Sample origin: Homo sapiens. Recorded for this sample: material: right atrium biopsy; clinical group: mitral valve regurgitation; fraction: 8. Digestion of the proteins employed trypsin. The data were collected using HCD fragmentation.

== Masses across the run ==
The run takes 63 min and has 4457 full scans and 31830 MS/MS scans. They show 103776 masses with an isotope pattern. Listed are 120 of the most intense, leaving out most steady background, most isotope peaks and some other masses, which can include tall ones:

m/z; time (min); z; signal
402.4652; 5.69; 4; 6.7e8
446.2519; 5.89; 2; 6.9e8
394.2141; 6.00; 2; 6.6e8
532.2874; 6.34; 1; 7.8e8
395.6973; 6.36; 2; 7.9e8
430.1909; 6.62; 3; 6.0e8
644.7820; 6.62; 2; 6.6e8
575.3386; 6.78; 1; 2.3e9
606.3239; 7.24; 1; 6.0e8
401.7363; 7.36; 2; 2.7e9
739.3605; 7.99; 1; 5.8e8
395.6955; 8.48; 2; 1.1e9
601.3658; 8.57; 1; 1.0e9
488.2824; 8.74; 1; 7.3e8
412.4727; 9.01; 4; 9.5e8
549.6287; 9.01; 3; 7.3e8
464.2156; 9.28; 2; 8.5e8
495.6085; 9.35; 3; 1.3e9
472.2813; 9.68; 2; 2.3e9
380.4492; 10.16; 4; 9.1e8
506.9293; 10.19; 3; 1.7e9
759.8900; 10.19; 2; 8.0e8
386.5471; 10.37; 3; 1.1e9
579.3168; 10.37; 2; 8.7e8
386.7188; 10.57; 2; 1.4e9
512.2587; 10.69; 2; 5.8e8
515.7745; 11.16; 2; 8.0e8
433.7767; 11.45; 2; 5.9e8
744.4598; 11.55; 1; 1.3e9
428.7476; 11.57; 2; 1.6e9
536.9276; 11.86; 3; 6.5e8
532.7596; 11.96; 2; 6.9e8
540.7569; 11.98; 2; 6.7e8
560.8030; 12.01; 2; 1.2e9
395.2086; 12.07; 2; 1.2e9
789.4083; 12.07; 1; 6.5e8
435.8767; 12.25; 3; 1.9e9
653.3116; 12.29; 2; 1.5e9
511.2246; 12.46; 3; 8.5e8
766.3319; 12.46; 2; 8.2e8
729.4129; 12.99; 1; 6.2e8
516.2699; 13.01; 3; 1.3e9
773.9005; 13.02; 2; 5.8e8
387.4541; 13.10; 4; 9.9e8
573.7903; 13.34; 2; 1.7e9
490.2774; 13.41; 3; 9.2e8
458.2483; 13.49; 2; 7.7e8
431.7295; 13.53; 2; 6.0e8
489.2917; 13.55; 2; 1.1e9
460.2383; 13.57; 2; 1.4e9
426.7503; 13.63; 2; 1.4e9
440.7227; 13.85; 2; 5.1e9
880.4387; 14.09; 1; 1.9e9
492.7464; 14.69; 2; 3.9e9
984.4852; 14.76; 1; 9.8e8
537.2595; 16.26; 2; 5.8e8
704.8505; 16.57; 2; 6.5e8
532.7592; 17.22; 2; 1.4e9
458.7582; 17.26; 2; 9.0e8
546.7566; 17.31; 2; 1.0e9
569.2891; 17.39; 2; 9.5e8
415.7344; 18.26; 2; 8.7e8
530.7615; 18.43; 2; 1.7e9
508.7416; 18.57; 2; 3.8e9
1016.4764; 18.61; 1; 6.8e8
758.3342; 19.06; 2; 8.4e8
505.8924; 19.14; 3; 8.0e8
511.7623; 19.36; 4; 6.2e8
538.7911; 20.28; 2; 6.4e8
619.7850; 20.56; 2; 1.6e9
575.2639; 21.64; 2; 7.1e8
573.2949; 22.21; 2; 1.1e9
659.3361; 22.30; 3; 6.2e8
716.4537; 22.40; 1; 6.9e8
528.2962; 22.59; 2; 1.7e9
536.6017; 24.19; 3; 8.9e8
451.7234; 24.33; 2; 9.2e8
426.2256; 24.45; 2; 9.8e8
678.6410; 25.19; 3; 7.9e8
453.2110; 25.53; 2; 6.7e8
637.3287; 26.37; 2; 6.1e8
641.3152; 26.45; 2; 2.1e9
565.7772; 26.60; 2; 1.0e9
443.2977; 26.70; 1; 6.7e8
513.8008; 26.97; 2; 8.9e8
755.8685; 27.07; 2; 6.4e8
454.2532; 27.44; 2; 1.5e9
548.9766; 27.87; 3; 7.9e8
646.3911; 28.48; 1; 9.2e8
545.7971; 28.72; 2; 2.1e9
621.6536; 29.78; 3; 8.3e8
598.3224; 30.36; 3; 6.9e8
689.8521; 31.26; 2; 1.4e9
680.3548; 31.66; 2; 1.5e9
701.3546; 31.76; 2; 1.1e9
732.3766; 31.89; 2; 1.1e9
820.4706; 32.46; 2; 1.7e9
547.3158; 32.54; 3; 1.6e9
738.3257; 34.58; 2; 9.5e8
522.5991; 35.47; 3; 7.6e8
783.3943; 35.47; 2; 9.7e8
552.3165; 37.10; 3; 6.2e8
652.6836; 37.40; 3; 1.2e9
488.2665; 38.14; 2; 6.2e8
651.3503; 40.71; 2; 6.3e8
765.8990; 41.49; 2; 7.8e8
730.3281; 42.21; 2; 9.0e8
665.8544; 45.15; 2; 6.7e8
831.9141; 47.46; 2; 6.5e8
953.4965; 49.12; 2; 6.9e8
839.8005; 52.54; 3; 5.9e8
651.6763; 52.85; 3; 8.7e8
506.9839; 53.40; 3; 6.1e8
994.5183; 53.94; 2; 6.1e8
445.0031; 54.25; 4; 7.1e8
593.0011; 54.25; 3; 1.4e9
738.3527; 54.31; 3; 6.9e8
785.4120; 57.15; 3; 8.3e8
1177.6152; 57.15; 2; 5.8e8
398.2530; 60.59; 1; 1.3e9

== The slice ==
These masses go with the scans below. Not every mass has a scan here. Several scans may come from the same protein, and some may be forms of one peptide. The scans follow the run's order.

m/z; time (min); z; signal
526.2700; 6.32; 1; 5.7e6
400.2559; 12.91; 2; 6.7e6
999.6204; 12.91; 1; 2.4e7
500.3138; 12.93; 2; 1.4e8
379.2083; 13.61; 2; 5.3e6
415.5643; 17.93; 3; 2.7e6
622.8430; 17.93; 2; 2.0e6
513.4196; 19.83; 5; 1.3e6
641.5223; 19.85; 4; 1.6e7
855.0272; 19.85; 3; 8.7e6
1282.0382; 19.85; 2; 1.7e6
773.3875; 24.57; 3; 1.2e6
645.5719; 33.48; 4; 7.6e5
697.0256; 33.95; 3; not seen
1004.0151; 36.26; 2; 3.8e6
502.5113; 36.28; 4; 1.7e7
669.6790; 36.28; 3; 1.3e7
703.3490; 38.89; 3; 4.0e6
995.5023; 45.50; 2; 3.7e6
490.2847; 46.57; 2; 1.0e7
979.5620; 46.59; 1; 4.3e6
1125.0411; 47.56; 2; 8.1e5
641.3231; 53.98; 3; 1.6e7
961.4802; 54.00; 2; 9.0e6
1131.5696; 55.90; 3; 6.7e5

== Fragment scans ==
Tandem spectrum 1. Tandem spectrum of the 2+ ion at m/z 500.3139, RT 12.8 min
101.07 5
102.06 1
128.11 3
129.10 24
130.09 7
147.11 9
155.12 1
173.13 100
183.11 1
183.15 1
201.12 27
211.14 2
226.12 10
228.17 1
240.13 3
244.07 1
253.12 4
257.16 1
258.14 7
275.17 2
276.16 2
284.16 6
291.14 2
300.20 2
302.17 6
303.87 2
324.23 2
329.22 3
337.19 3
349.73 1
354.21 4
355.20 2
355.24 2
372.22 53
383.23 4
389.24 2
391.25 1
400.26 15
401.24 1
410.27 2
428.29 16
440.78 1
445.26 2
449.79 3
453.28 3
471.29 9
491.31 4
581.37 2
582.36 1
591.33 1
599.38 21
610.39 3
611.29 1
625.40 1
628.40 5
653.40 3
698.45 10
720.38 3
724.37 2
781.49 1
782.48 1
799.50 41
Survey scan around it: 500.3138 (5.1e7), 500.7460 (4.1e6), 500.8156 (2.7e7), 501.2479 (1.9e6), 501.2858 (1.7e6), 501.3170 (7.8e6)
Fragment matches: 147.11 = y1 +K, 275.17 = y2 +Q, 372.22 = y3 +P, 471.29 = y4 +V, 599.38 = y5 +K, 300.20 = y5(2+), 698.45 = y6 +V, 349.73 = y6(2+), 799.50 = y7 +T, 400.26 = y7(2+), 449.79 = y8(2+) +V, 201.12 = b2 +TV, 302.17 = b3 +T, 401.24 = b4 +V, 628.40 = b6 +KV, 129.10 = y1-18, 130.09 = y1-17, 257.16 = y2-18, 258.14 = y2-17, 354.21 = y3-18, 355.20 = y3-17, 453.28 = y4-18, 582.36 = y5-17, 781.49 = y7-18, 782.48 = y7-17, 391.25 = y7-18(2+), 440.78 = y8-18(2+), 183.11 = b2-18, 284.16 = b3-18, 383.23 = b4-18, 610.39 = b6-18, 173.13 = a2, 491.31 = precursor-18(2+), 226.12 = int. PQ, 228.17 = int. VK, 329.22 = int. TVK, 428.29 = int. VTVK, 101.07 = imm. Q
Sequence: TVTVKVPQK
ID confidence: 0.99
From: Aldehyde dehydrogenase, mitochondrial (ALDH2, P05091)

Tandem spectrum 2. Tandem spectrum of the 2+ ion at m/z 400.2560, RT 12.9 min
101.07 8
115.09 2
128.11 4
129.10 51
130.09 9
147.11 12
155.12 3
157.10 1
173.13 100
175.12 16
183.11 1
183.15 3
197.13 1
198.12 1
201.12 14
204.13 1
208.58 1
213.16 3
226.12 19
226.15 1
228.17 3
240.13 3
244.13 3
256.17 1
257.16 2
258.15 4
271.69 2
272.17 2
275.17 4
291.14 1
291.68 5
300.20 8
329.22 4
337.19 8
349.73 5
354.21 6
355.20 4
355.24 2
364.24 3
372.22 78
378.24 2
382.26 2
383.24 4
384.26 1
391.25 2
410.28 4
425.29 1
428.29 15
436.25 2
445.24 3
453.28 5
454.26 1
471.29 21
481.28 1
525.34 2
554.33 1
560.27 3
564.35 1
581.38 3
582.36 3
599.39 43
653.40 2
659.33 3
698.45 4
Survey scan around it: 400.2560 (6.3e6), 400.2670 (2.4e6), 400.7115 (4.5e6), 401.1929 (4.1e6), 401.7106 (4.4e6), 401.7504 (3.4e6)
Compared with scan 1, the neutral mass is about 200.12 Da lighter. The two peak together, so the shorter may have broken off the longer in the ion source. Shared peaks include scan 1's y1, y2, y3, y4, y5, y5(2+), y6 and y6(2+). Shifted by that mass: scan 1's b6 to 428.29 (b4 here).
Fragment matches: 147.11 = y1 +K, 275.17 = y2 +Q, 372.22 = y3 +P, 471.29 = y4 +V, 599.39 = y5 +K, 300.20 = y5(2+), 698.45 = y6 +V, 349.73 = y6(2+), 201.12 = b2 +TV, 329.22 = b3 +K, 428.29 = b4 +V, 525.34 = b5 +P, 653.40 = b6 +Q, 129.10 = y1-18, 130.09 = y1-17, 257.16 = y2-18, 258.15 = y2-17, 354.21 = y3-18, 355.20 = y3-17, 453.28 = y4-18, 454.26 = y4-17, 582.36 = y5-17, 291.68 = y5-17(2+), 183.11 = b2-18, 410.28 = b4-18, 173.13 = a2, 391.25 = precursor-18(2+), 197.13 = int. VP, 198.12 = int. PQ-28, 226.12 = int. PQ, 228.17 = int. VK, 101.07 = imm. Q
Sequence: TVKVPQK
ID confidence: 0.99
From: Aldehyde dehydrogenase, mitochondrial (ALDH2, P05091)

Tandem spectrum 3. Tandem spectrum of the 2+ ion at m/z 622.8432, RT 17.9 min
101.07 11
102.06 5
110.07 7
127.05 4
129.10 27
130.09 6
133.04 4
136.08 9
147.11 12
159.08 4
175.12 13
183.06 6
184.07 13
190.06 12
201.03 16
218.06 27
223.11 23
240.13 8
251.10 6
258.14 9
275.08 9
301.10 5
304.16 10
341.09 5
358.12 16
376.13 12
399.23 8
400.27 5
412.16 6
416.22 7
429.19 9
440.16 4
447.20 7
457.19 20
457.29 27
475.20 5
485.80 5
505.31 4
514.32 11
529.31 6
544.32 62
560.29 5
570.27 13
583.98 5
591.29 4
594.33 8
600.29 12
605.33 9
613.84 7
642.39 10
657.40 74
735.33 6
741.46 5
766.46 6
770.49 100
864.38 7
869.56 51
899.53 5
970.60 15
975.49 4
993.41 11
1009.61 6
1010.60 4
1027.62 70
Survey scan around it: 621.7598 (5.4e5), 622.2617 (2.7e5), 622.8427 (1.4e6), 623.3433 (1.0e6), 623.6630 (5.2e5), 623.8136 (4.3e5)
Fragment matches: 147.11 = y1 +K, 400.27 = y3 +PR, 457.29 = y4 +G, 544.32 = y5 +S, 657.40 = y6 +L, 770.49 = y7 +L, 869.56 = y8 +V, 970.60 = y9 +T, 485.80 = y9(2+), 1027.62 = y10 +G, 514.32 = y10(2+), 594.33 = y11(2+) +C(cam), 218.06 = b2 +GC(cam), 275.08 = b3 +G, 376.13 = b4 +T, 475.20 = b5 +V, 129.10 = y1-18, 130.09 = y1-17, 1009.61 = y10-18, 1010.60 = y10-17, 505.31 = y10-18(2+), 358.12 = b4-18, 457.19 = b5-18, 570.27 = b6-18, 190.06 = a2, 447.20 = a5, 613.84 = precursor-18(2+), 159.08 = int. GT, 240.13 = int. GTV-18, 258.14 = int. GTV, 133.04 = imm. C(cam)
Sequence: GC(cam)GTVLLSGPRK
ID confidence: 0.99
From: Large ribosomal subunit protein eL18 (RPL18, Q07020)

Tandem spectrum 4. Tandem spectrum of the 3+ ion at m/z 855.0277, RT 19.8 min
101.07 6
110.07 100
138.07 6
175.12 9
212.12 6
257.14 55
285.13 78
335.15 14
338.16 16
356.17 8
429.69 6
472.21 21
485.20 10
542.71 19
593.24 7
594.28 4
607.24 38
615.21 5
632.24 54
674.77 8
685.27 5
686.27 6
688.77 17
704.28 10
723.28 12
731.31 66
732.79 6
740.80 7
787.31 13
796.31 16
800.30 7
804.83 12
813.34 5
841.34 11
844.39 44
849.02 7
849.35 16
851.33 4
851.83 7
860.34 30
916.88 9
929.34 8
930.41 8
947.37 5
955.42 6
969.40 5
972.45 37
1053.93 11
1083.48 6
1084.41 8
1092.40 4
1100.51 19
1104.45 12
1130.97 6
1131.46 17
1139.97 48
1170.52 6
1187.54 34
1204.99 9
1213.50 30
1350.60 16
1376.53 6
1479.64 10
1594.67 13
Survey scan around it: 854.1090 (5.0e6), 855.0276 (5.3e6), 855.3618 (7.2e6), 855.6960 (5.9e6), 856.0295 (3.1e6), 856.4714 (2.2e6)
Fragment matches: 175.12 = y1 +R, 335.15 = y2 +C(cam), 472.21 = y3 +H, 632.24 = y4 +C(cam), 731.31 = y5 +V, 844.39 = y6 +I, 972.45 = y7 +Q, 1100.51 = y8 +Q, 1187.54 = y9 +S, 594.28 = y9(2+), 1350.60 = y10 +Y, 1479.64 = y11 +E, 1594.67 = y12 +D, 1053.93 = y16(2+), 1104.45 = y17(2+) +T, 1139.97 = y18(2+) +A, 1213.50 = y19(2+) +F, 285.13 = b2 +HF, 356.17 = b3 +A, 704.28 = b6 +TSC(cam), 841.34 = b7 +H, 969.40 = b8 +Q, 485.20 = b8(2+), 1084.41 = b9 +D, 542.71 = b9(2+), 607.24 = b10(2+) +E, 1376.53 = b11 +Y, 688.77 = b11(2+), 796.31 = b13(2+) +SQ, 860.34 = b14(2+) +Q, 916.88 = b15(2+) +I, 615.21 = y4-17, 955.42 = y7-17, 1083.48 = y8-17, 1170.52 = y9-17, 1130.97 = y18-18(2+), 1131.46 = y18-17(2+), 1204.99 = y19-17(2+), 338.16 = b3-18, 686.27 = b6-18, 723.28 = b12-18(2+), 787.31 = b13-18(2+), 851.33 = b14-18(2+), 851.83 = b14-17(2+), 257.14 = a2, 813.34 = a7, 849.02 = precursor-18(3+), 849.35 = precursor-17(3+), 101.07 = imm. Q, 110.07 = imm. H
Sequence: HFATSC(cam)HQDEYSQQIVC(cam)HC(cam)R
ID confidence: 0.99
From: Laminin subunit beta-2 (LAMB2, P55268)

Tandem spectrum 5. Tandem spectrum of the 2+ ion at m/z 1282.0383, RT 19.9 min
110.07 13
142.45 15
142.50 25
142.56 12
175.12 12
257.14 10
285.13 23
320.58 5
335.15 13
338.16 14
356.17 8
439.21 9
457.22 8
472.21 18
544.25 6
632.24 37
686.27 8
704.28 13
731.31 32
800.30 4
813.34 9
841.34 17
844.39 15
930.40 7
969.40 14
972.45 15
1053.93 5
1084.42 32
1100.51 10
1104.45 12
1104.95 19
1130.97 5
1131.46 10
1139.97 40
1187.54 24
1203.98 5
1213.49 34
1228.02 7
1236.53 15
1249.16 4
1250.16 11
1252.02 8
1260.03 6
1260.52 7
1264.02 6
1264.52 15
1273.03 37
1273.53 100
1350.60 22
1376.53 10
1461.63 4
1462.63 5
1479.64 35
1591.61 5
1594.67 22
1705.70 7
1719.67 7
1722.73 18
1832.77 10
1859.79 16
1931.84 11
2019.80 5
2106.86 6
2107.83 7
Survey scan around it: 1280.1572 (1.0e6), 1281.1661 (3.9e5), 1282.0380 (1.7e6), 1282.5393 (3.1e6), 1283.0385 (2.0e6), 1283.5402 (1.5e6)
Same neutral mass as scan 4, at another charge and at about the same time. Shared peaks include scan 4's y9, y10, y11, y12, y16(2+), y17(2+), y18(2+) and y19(2+).
Fragment matches: 175.12 = y1 +R, 335.15 = y2 +C(cam), 472.21 = y3 +H, 632.24 = y4 +C(cam), 731.31 = y5 +V, 844.39 = y6 +I, 972.45 = y7 +Q, 1100.51 = y8 +Q, 1187.54 = y9 +S, 1350.60 = y10 +Y, 1479.64 = y11 +E, 1594.67 = y12 +D, 1722.73 = y13 +Q, 1859.79 = y14 +H, 930.40 = y14(2+), 2019.80 = y15 +C(cam), 2106.86 = y16 +S, 1053.93 = y16(2+), 1104.45 = y17(2+) +T, 1139.97 = y18(2+) +A, 1213.49 = y19(2+) +F, 285.13 = b2 +HF, 356.17 = b3 +A, 457.22 = b4 +T, 544.25 = b5 +S, 704.28 = b6 +C(cam), 841.34 = b7 +H, 969.40 = b8 +Q, 1084.42 = b9 +D, 1376.53 = b11 +EY, 1591.61 = b13 +SQ, 1719.67 = b14 +Q, 1832.77 = b15 +I, 1931.84 = b16 +V, 1461.63 = y11-18, 1462.63 = y11-17, 1705.70 = y13-17, 1130.97 = y18-18(2+), 1131.46 = y18-17(2+), 338.16 = b3-18, 439.21 = b4-18, 686.27 = b6-18, 257.14 = a2, 813.34 = a7, 1273.03 = precursor-18(2+), 1273.53 = precursor-17(2+), 110.07 = imm. H, 1104.95 = y17(2+) 13C
Sequence: HFATSC(cam)HQDEYSQQIVC(cam)HC(cam)R
ID confidence: 0.99
From: Laminin subunit beta-2 (LAMB2, P55268)

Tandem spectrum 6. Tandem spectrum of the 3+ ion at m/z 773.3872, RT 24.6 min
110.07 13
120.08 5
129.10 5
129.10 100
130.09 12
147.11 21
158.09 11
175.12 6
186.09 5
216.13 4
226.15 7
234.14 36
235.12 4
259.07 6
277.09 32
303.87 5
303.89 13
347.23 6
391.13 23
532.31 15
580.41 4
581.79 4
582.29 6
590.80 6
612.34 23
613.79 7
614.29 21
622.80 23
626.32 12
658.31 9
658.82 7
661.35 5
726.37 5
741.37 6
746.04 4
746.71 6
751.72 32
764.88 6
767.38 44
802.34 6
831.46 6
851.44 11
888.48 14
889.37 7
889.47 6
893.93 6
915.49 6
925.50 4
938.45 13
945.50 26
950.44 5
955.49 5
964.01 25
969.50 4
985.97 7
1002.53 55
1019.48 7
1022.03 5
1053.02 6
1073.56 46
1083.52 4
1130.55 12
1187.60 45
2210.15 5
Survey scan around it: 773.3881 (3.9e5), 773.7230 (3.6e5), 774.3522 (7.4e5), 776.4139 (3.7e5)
Fragment matches: 147.11 = y1 +K, 234.14 = y2 +S, 347.23 = y3 +L, 532.31 = y5 +NA, 661.35 = y6 +E, 831.46 = y8 +GL, 888.48 = y9 +G, 945.50 = y10 +G, 1002.53 = y11 +G, 1073.56 = y12 +A, 1187.60 = y13 +N, 851.44 = y18(2+), 915.49 = y19(2+) +K, 964.01 = y20(2+) +P, 277.09 = b2 +M(ox)E, 391.13 = b3 +N, 802.34 = b7, 889.37 = b8 +S, 1130.55 = b10 +LK, 622.80 = b11(2+) +N, 950.44 = b19(2+), 985.97 = b20(2+) +A, 129.10 = y1-18, 130.09 = y1-17, 216.13 = y2-18, 955.49 = y20-17(2+), 259.07 = b2-18, 938.45 = b9-64, 613.79 = b11-18(2+), 614.29 = b11-17(2+), 751.72 = precursor-64(3+), 767.38 = precursor-17(3+), 158.09 = int. NA-28, 186.09 = int. NA, 226.15 = int. PK, 612.34 = int. PKGESL
Sequence: M(ox)ENPKGESLKNAGGGGLENALSK as its M+1 isotope
ID confidence: 0.99
From: Immunity-related GTPase family Q protein (IRGQ, Q8WZA9)

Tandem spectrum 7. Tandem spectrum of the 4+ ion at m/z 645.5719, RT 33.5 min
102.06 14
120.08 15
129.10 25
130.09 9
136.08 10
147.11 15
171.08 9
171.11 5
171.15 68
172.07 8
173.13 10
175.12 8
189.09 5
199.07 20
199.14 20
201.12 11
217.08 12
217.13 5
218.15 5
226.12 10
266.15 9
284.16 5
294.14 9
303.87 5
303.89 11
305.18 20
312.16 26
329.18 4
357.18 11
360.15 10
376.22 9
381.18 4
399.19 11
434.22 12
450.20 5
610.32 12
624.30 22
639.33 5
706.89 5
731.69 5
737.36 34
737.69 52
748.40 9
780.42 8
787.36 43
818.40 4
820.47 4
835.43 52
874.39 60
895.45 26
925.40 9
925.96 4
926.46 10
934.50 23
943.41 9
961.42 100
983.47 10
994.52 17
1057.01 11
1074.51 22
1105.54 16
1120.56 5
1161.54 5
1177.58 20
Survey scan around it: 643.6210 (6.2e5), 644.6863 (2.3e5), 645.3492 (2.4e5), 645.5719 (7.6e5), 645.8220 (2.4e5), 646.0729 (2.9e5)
Fragment matches: 147.11 = y1 +K, 780.42 = y6, 895.45 = y7 +D, 994.52 = y8 +V, 610.32 = y10(2+) +PQ, 818.40 = y14(2+), 925.96 = y16(2+) +SK, 983.47 = y17(2+) +D, 1057.01 = y18(2+) +F, 1105.54 = y19(2+) +P, 737.36 = y19(3+), 199.14 = b2 +VV, 129.10 = y1-18, 130.09 = y1-17, 171.15 = a2, 360.15 = int. PFD, 102.06 = imm. E, 120.08 = imm. F, 737.69 = y19(3+) 13C
Sequence: VVGNPFDSKTEQ(deam)GPQVDETQFKK
ID confidence: 0.80
Other possibilities: VVGNPFDSKTEQGPQ(deam)VDETQFKK - 0.05
Positional isomers that this scan does not fully resolve.
From: Aldehyde dehydrogenase, mitochondrial (ALDH2, P05091)

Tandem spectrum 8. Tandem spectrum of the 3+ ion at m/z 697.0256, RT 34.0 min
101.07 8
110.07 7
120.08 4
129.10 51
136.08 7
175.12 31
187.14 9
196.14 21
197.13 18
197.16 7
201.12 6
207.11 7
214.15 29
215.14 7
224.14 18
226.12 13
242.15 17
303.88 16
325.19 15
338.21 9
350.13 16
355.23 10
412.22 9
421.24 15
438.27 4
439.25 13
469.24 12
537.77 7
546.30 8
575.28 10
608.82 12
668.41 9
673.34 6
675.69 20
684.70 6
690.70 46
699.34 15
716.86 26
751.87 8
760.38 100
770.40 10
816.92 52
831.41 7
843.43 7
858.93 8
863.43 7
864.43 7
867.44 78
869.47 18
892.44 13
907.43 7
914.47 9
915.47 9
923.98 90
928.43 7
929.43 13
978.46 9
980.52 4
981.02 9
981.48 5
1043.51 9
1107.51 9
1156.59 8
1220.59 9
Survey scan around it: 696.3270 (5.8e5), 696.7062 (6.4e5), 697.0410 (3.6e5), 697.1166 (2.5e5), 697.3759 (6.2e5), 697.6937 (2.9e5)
Fragment matches: 175.12 = y1 +R, 575.28 = y5, 907.43 = y8 +M(ox)GK, 978.46 = y9 +A, 1107.51 = y10 +E, 1220.59 = y11 +I, 831.41 = y16(2+), 770.40 = b8, 869.47 = b9 +V, 843.43 = y8-64, 914.47 = y9-64, 1043.51 = y10-64, 1156.59 = y11-64, 675.69 = precursor-64(3+), 915.47 = y9-64 13C
Sequence: KIGEAEAAVIEAM(ox)GKAEAER
ID confidence: 0.90
From: Flotillin-2 (FLOT2, Q14254)

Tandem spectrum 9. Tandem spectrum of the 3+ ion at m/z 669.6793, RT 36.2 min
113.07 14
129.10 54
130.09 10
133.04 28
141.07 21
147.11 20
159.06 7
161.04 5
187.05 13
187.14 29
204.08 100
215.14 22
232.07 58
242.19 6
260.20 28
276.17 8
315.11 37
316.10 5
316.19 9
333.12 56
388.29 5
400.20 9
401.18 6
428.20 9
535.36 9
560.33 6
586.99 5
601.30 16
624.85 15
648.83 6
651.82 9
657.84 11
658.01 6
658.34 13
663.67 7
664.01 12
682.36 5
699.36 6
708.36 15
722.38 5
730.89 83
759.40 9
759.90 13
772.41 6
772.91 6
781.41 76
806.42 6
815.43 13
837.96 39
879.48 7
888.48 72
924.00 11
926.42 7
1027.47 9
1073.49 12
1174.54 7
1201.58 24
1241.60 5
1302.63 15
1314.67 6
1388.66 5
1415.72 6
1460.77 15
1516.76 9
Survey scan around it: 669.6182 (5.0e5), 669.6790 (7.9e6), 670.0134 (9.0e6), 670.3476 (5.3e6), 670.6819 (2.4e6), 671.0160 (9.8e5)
Fragment matches: 147.11 = y1 +K, 260.20 = y2 +L, 388.29 = y3 +K, 535.36 = y4 +F, 560.33 = y9(2+), 624.85 = y10(2+) +E, 682.36 = y11(2+) +D, 1460.77 = y12 +P, 730.89 = y12(2+), 781.41 = y13(2+) +T, 837.96 = y14(2+) +I, 888.48 = y15(2+) +T, 924.00 = y16(2+) +A, 232.07 = b2 +C(cam)A, 333.12 = b3 +T, 129.10 = y1-18, 130.09 = y1-17, 242.19 = y2-18, 722.38 = y12-17(2+), 772.41 = y13-18(2+), 879.48 = y15-18(2+), 315.11 = b3-18, 428.20 = b4-18, 133.04 = a1, 204.08 = a2, 663.67 = precursor-18(3+), 664.01 = precursor-17(3+), 187.14 = int. TI-28, 215.14 = int. TI, 276.17 = int. FK, 316.19 = int. TIT, 772.91 = y13-18(2+) 13C
Sequence: C(cam)ATITPDEARVEEFKLK
ID confidence: 0.99
From: Isocitrate dehydrogenase [NADP], mitochondrial (IDH2, P48735)

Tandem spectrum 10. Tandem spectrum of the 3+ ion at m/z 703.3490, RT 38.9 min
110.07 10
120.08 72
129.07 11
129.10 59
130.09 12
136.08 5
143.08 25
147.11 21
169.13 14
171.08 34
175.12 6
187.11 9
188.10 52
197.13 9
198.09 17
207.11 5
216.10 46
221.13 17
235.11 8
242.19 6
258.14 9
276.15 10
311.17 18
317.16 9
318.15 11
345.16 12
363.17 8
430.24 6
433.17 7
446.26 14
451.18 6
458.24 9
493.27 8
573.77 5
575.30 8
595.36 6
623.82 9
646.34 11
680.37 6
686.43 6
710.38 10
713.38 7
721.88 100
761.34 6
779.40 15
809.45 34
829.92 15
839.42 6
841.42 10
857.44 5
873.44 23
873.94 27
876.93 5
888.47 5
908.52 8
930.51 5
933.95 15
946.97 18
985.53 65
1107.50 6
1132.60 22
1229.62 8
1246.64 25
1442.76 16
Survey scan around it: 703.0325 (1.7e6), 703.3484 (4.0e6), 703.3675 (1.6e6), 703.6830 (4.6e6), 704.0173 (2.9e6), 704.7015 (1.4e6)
Fragment matches: 147.11 = y1 +K, 276.15 = y2 +E, 446.26 = y4 +GL, 575.30 = y5 +E, 646.34 = y6 +A, 888.47 = y8 +NK, 985.53 = y9 +P, 493.27 = y9(2+), 1132.60 = y10 +F, 1246.64 = y11 +N, 623.82 = y11(2+), 1442.76 = y13 +PV, 721.88 = y13(2+), 779.40 = y14(2+) +D, 829.92 = y15(2+) +T, 873.44 = y16(2+) +S, 946.97 = y17(2+) +F, 216.10 = b2 +NT, 363.17 = b3 +F, 129.10 = y1-18, 130.09 = y1-17, 258.14 = y2-18, 1229.62 = y11-17, 713.38 = y13-17(2+), 198.09 = b2-18, 345.16 = b3-18, 433.17 = b4-17, 188.10 = a2, 169.13 = int. PV-28, 197.13 = int. PV, 207.11 = int. FS-28, 235.11 = int. FS, 311.17 = int. PVN, 451.18 = int. FSTD, 458.24 = int. PVNF, 120.08 = imm. F, 873.94 = y16(2+) 13C
Sequence: NTFSTDPVNFPNKAEGLEK
ID confidence: 0.99
From: Protein phosphatase 1 regulatory subunit 3A (PPP1R3A, Q16821)

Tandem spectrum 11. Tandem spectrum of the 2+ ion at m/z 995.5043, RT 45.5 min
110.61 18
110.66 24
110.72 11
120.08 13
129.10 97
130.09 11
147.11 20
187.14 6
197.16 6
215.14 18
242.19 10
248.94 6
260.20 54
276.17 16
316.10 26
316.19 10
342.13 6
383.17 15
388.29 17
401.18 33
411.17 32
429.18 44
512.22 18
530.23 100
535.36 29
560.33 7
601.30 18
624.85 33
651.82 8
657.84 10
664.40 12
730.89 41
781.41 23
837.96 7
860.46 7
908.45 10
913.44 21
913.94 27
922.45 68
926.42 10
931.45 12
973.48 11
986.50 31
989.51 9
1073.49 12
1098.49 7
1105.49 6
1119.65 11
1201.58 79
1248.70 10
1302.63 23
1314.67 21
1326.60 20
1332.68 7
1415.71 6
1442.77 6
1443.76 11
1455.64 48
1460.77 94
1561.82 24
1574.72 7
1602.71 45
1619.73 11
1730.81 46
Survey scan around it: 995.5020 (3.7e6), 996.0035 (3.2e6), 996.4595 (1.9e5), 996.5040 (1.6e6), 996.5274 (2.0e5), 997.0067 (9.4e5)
Against scan 9, this peptide measures about 17.02 Da lighter. Shared peaks include scan 9's y3, y4, y9(2+), y10(2+), y12, y12(2+), y13(2+) and y14(2+). Moved by the same mass: scan 9's b3 to 316.10.
Fragment matches: 147.11 = y1 +K, 260.20 = y2 +L, 388.29 = y3 +K, 535.36 = y4 +F, 664.40 = y5 +E, 1119.65 = y9, 560.33 = y9(2+), 1248.70 = y10 +E, 624.85 = y10(2+), 1460.77 = y12 +PD, 730.89 = y12(2+), 1561.82 = y13 +T, 781.41 = y13(2+), 837.96 = y14(2+) +I, 316.10 = b3 +C(pyrocam)AT, 429.18 = b4 +I, 530.23 = b5 +T, 1098.49 = b10, 1326.60 = b12 +VE, 1455.64 = b13 +E, 1602.71 = b14 +F, 1730.81 = b15 +K, 922.45 = b16(2+) +L, 129.10 = y1-18, 130.09 = y1-17, 242.19 = y2-18, 1442.77 = y12-18, 1443.76 = y12-17, 411.17 = b4-18, 512.22 = b5-18, 913.44 = b16-18(2+), 913.94 = b16-17(2+), 401.18 = a4, 1574.72 = a14, 986.50 = precursor-18(2+), 187.14 = int. TI-28, 215.14 = int. TI, 276.17 = int. FK, 316.19 = int. TIT, 342.13 = int. PDE, 120.08 = imm. F
Sequence: C(pyrocam)ATITPDEARVEEFKLK
ID confidence: 0.70
From: Isocitrate dehydrogenase [NADP], mitochondrial (IDH2, P48735), if the peptide is right

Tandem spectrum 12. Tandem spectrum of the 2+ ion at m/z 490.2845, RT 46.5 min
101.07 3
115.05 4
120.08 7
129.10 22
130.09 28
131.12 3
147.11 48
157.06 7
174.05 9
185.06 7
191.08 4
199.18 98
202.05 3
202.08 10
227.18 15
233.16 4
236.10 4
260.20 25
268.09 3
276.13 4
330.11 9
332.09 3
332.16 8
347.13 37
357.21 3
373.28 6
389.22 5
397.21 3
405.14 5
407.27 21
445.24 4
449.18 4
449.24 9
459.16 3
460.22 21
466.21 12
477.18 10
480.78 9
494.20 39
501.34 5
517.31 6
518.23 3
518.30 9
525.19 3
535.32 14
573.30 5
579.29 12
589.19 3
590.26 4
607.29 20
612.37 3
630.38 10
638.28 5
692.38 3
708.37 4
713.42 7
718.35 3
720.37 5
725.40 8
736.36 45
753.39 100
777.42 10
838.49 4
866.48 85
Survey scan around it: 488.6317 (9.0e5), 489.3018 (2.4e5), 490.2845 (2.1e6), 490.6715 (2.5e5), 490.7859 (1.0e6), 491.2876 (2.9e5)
Fragment matches: 147.11 = y1 +K, 260.20 = y2 +I, 407.27 = y3 +F, 535.32 = y4 +Q, 753.39 = y5 +W(diox), 866.48 = y6 +I, 227.18 = b2 +II, 445.24 = b3 +W(diox), 573.30 = b4 +Q, 720.37 = b5 +F, 129.10 = y1-18, 130.09 = y1-17, 517.31 = y4-18, 518.30 = y4-17, 736.36 = y5-17, 199.18 = a2, 692.38 = a5, 276.13 = int. QF, 332.16 = int. IW(diox), 347.13 = int. W(diox)Q, 389.22 = int. QFI, 460.22 = int. IW(diox)Q, 494.20 = int. W(diox)QF, 607.29 = int. IW(diox)QF, 101.07 = imm. Q, 120.08 = imm. F
Sequence: IIW(diox)QFIK
ID confidence: 0.90
From: Isocitrate dehydrogenase [NADP], mitochondrial (IDH2, P48735)

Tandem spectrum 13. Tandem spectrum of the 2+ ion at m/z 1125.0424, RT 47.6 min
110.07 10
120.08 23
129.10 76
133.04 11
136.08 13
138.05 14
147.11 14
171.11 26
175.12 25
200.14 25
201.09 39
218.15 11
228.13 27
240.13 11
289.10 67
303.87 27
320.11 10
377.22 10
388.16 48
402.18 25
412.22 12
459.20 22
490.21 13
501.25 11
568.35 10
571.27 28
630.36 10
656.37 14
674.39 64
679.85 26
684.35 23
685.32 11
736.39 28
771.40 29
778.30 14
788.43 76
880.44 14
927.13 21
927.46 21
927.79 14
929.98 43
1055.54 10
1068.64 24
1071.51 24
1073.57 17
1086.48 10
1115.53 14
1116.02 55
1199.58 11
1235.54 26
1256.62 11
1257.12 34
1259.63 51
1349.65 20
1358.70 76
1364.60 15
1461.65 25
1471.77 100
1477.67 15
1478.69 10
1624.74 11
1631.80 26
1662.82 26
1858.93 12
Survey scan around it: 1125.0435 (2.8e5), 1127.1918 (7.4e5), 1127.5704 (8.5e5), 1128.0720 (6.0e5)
Fragment matches: 320.11 = y3 +EGD, 490.21 = y5 +VA, 778.30 = y7 +C(cam)Q, 1364.60 = y13, 1461.65 = y14 +P, 377.22 = b3 +KTF, 674.39 = b6 +PTV, 788.43 = b7 +N, 1073.57 = b10 +PST, 1259.63 = b12 +GE, 1358.70 = b13 +V, 679.85 = b13(2+), 1471.77 = b14 +I, 736.39 = b14(2+), 1631.80 = b15 +C(cam), 880.44 = b16(2+) +Q, 1858.93 = b17 +V, 929.98 = b17(2+), 656.37 = b6-18, 771.40 = b7-17, 1055.54 = b10-18, 1116.02 = precursor-18(2+), 171.11 = int. VA, 200.14 = int. QV-28, 201.09 = int. AE, 228.13 = int. QV, 289.10 = int. C(cam)Q, 388.16 = int. C(cam)QV, 402.18 = int. IC(cam)Q, 412.22 = int. PTVN, 459.20 = int. C(cam)QVA, 501.25 = int. VIC(cam)Q, 571.27 = int. PSTGEV, 120.08 = imm. F, 133.04 = imm. C(cam)
Sequence: KTFPTVNPSTGEVIC(cam)QVAEGD
ID confidence: 0.99
From: Aldehyde dehydrogenase, mitochondrial (ALDH2, P05091)

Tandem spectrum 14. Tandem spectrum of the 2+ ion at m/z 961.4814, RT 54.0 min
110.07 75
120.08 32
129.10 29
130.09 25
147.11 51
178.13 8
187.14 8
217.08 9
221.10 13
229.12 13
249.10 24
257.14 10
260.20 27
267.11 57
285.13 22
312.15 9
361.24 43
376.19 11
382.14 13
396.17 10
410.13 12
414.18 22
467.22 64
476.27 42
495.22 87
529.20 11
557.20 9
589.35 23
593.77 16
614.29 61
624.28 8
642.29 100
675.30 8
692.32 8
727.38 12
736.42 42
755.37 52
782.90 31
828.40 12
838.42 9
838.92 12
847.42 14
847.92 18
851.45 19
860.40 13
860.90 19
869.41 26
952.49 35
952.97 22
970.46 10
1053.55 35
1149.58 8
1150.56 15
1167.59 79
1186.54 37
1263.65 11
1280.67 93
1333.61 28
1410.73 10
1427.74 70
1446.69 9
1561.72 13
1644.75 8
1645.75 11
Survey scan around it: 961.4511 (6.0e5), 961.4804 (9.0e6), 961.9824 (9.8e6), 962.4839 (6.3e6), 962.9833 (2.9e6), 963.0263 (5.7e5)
Fragment matches: 147.11 = y1 +K, 260.20 = y2 +I, 361.24 = y3 +T, 476.27 = y4 +D, 589.35 = y5 +L, 736.42 = y6 +F, 851.45 = y7 +D, 952.49 = y8 +T, 1053.55 = y9 +T, 1167.59 = y10 +N, 1280.67 = y11 +L, 1427.74 = y12 +F, 782.90 = y13(2+) +H, 847.42 = y14(2+) +E, 229.12 = b2 +LN(deam), 495.22 = b4 +EH, 642.29 = b5 +F, 755.37 = b6 +L, 869.41 = b7 +N, 970.46 = b8 +T, 1186.54 = b10 +TD, 593.77 = b10(2+), 1333.61 = b11 +F, 1446.69 = b12 +L, 1561.72 = b13 +D, 129.10 = y1-18, 130.09 = y1-17, 1149.58 = y10-18, 1150.56 = y10-17, 1263.65 = y11-17, 1410.73 = y12-17, 838.42 = y14-18(2+), 838.92 = y14-17(2+), 624.28 = b5-18, 1644.75 = b14-18, 467.22 = a4, 614.29 = a5, 727.38 = a6, 952.97 = precursor-17(2+), 217.08 = int. TD, 249.10 = int. EH-18, 257.14 = int. HF-28, 267.11 = int. EH, 285.13 = int. HF, 376.19 = int. DFL, 382.14 = int. N(deam)EH, 396.17 = int. EHF-18, 414.18 = int. EHF, 529.20 = int. N(deam)EHF, 110.07 = imm. H, 120.08 = imm. F, 847.92 = y14(2+) 13C, 1645.75 = b14-18 13C
Sequence: LN(deam)EHFLNTTDFLDTIK
ID confidence: 0.95
From: Isocitrate dehydrogenase [NADP], mitochondrial (IDH2, P48735)

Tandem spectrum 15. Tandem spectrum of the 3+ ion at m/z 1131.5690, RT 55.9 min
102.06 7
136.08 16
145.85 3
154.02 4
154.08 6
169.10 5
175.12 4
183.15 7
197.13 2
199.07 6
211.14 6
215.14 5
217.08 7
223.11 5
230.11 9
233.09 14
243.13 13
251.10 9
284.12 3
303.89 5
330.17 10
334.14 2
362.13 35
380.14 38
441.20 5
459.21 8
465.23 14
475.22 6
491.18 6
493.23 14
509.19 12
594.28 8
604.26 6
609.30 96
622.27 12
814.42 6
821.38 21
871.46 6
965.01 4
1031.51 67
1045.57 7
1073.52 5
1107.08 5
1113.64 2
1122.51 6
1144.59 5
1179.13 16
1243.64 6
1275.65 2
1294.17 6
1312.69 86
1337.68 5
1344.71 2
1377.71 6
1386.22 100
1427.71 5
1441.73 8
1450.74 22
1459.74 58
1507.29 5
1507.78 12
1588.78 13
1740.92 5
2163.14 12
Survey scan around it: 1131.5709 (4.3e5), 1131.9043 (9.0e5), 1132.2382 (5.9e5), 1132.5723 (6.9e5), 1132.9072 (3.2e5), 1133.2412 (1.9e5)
Fragment matches: 175.12 = y1 +R, 609.30 = y5, 821.38 = y7 +PD, 1031.51 = y9 +PI, 1144.59 = y10 +I, 1312.69 = y12 +PA, 1427.71 = y13 +D, 1179.13 = y21(2+), 1243.64 = y22(2+) +E, 1294.17 = y23(2+) +T, 1337.68 = y24(2+) +S, 1386.22 = y25(2+) +P, 1450.74 = y26(2+) +E, 1507.29 = y27(2+) +I, 251.10 = b2 +YS, 380.14 = b3 +E, 493.23 = b4 +I, 622.27 = b5 +E, 1377.71 = y25-17(2+), 1441.73 = y26-18(2+), 233.09 = b2-18, 362.13 = b3-18, 475.22 = b4-18, 604.26 = b5-18, 223.11 = a2, 465.23 = a4, 594.28 = a5, 169.10 = int. PA, 183.15 = int. IP-28, 199.07 = int. SE-18, 211.14 = int. IP, 215.14 = int. EI-28, 217.08 = int. SE, 243.13 = int. EI, 284.12 = int. DPA, 330.17 = int. SEI, 459.21 = int. SEIE, 102.06 = imm. E, 136.08 = imm. Y, 1507.78 = y27(2+) 13C
Sequence: YSEIEPSTEGEVIYRVLDPAIPIPDPYSSR
ID confidence: 0.99
From: Laminin subunit beta-2 (LAMB2, P55268)

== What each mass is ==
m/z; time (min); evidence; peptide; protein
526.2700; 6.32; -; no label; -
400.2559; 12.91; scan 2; TVKVPQK; ALDH2
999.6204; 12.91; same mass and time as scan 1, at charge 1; TVTVKVPQK; ALDH2
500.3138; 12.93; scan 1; TVTVKVPQK; ALDH2
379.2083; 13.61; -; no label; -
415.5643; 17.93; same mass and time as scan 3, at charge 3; GC(cam)GTVLLSGPRK; RPL18
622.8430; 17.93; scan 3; GC(cam)GTVLLSGPRK; RPL18
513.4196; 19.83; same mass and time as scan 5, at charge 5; HFATSC(cam)HQDEYSQQIVC(cam)HC(cam)R; LAMB2
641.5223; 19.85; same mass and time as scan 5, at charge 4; HFATSC(cam)HQDEYSQQIVC(cam)HC(cam)R; LAMB2
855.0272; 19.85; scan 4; HFATSC(cam)HQDEYSQQIVC(cam)HC(cam)R; LAMB2
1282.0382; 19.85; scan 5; HFATSC(cam)HQDEYSQQIVC(cam)HC(cam)R; LAMB2
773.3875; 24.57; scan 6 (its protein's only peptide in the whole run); M(ox)ENPKGESLKNAGGGGLENALSK as its M+1 isotope; IRGQ (rests on one peptide)
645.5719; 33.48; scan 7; VVGNPFDSKTEQ(deam)GPQVDETQFKK (site uncertain); ALDH2
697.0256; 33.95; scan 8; KIGEAEAAVIEAM(ox)GKAEAER; FLOT2
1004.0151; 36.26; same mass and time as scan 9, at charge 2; C(cam)ATITPDEARVEEFKLK; IDH2
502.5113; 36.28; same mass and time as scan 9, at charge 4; C(cam)ATITPDEARVEEFKLK; IDH2
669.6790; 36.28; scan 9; C(cam)ATITPDEARVEEFKLK; IDH2
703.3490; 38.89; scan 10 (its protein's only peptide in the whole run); NTFSTDPVNFPNKAEGLEK; PPP1R3A (rests on one peptide)
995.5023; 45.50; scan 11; C(pyrocam)ATITPDEARVEEFKLK (uncertain); IDH2, if the peptide is right
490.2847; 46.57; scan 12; IIW(diox)QFIK; IDH2
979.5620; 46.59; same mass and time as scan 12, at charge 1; IIW(diox)QFIK; IDH2
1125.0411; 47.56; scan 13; KTFPTVNPSTGEVIC(cam)QVAEGD; ALDH2
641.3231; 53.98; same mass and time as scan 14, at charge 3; LN(deam)EHFLNTTDFLDTIK; IDH2
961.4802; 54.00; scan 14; LN(deam)EHFLNTTDFLDTIK; IDH2
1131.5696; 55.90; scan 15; YSEIEPSTEGEVIYRVLDPAIPIPDPYSSR; LAMB2

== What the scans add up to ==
- Scans 1, 2, 7 and 13: 4 peptides of Aldehyde dehydrogenase, mitochondrial (ALDH2, P05091). These scans cover residues 52-72, 347-369 and 507-515 of its 517 residues.
- Scans 4, 5 and 15: 2 peptides of Laminin subunit beta-2 (LAMB2, P55268). These scans cover residues 206-235 and 938-957 of its 1798 residues.
- Scans 9, 12 and 14: 3 peptides of Isocitrate dehydrogenase [NADP], mitochondrial (IDH2, P48735). These scans cover residues 61-67, 113-129 and 427-442 of its 452 residues. Scan 11 may belong here too.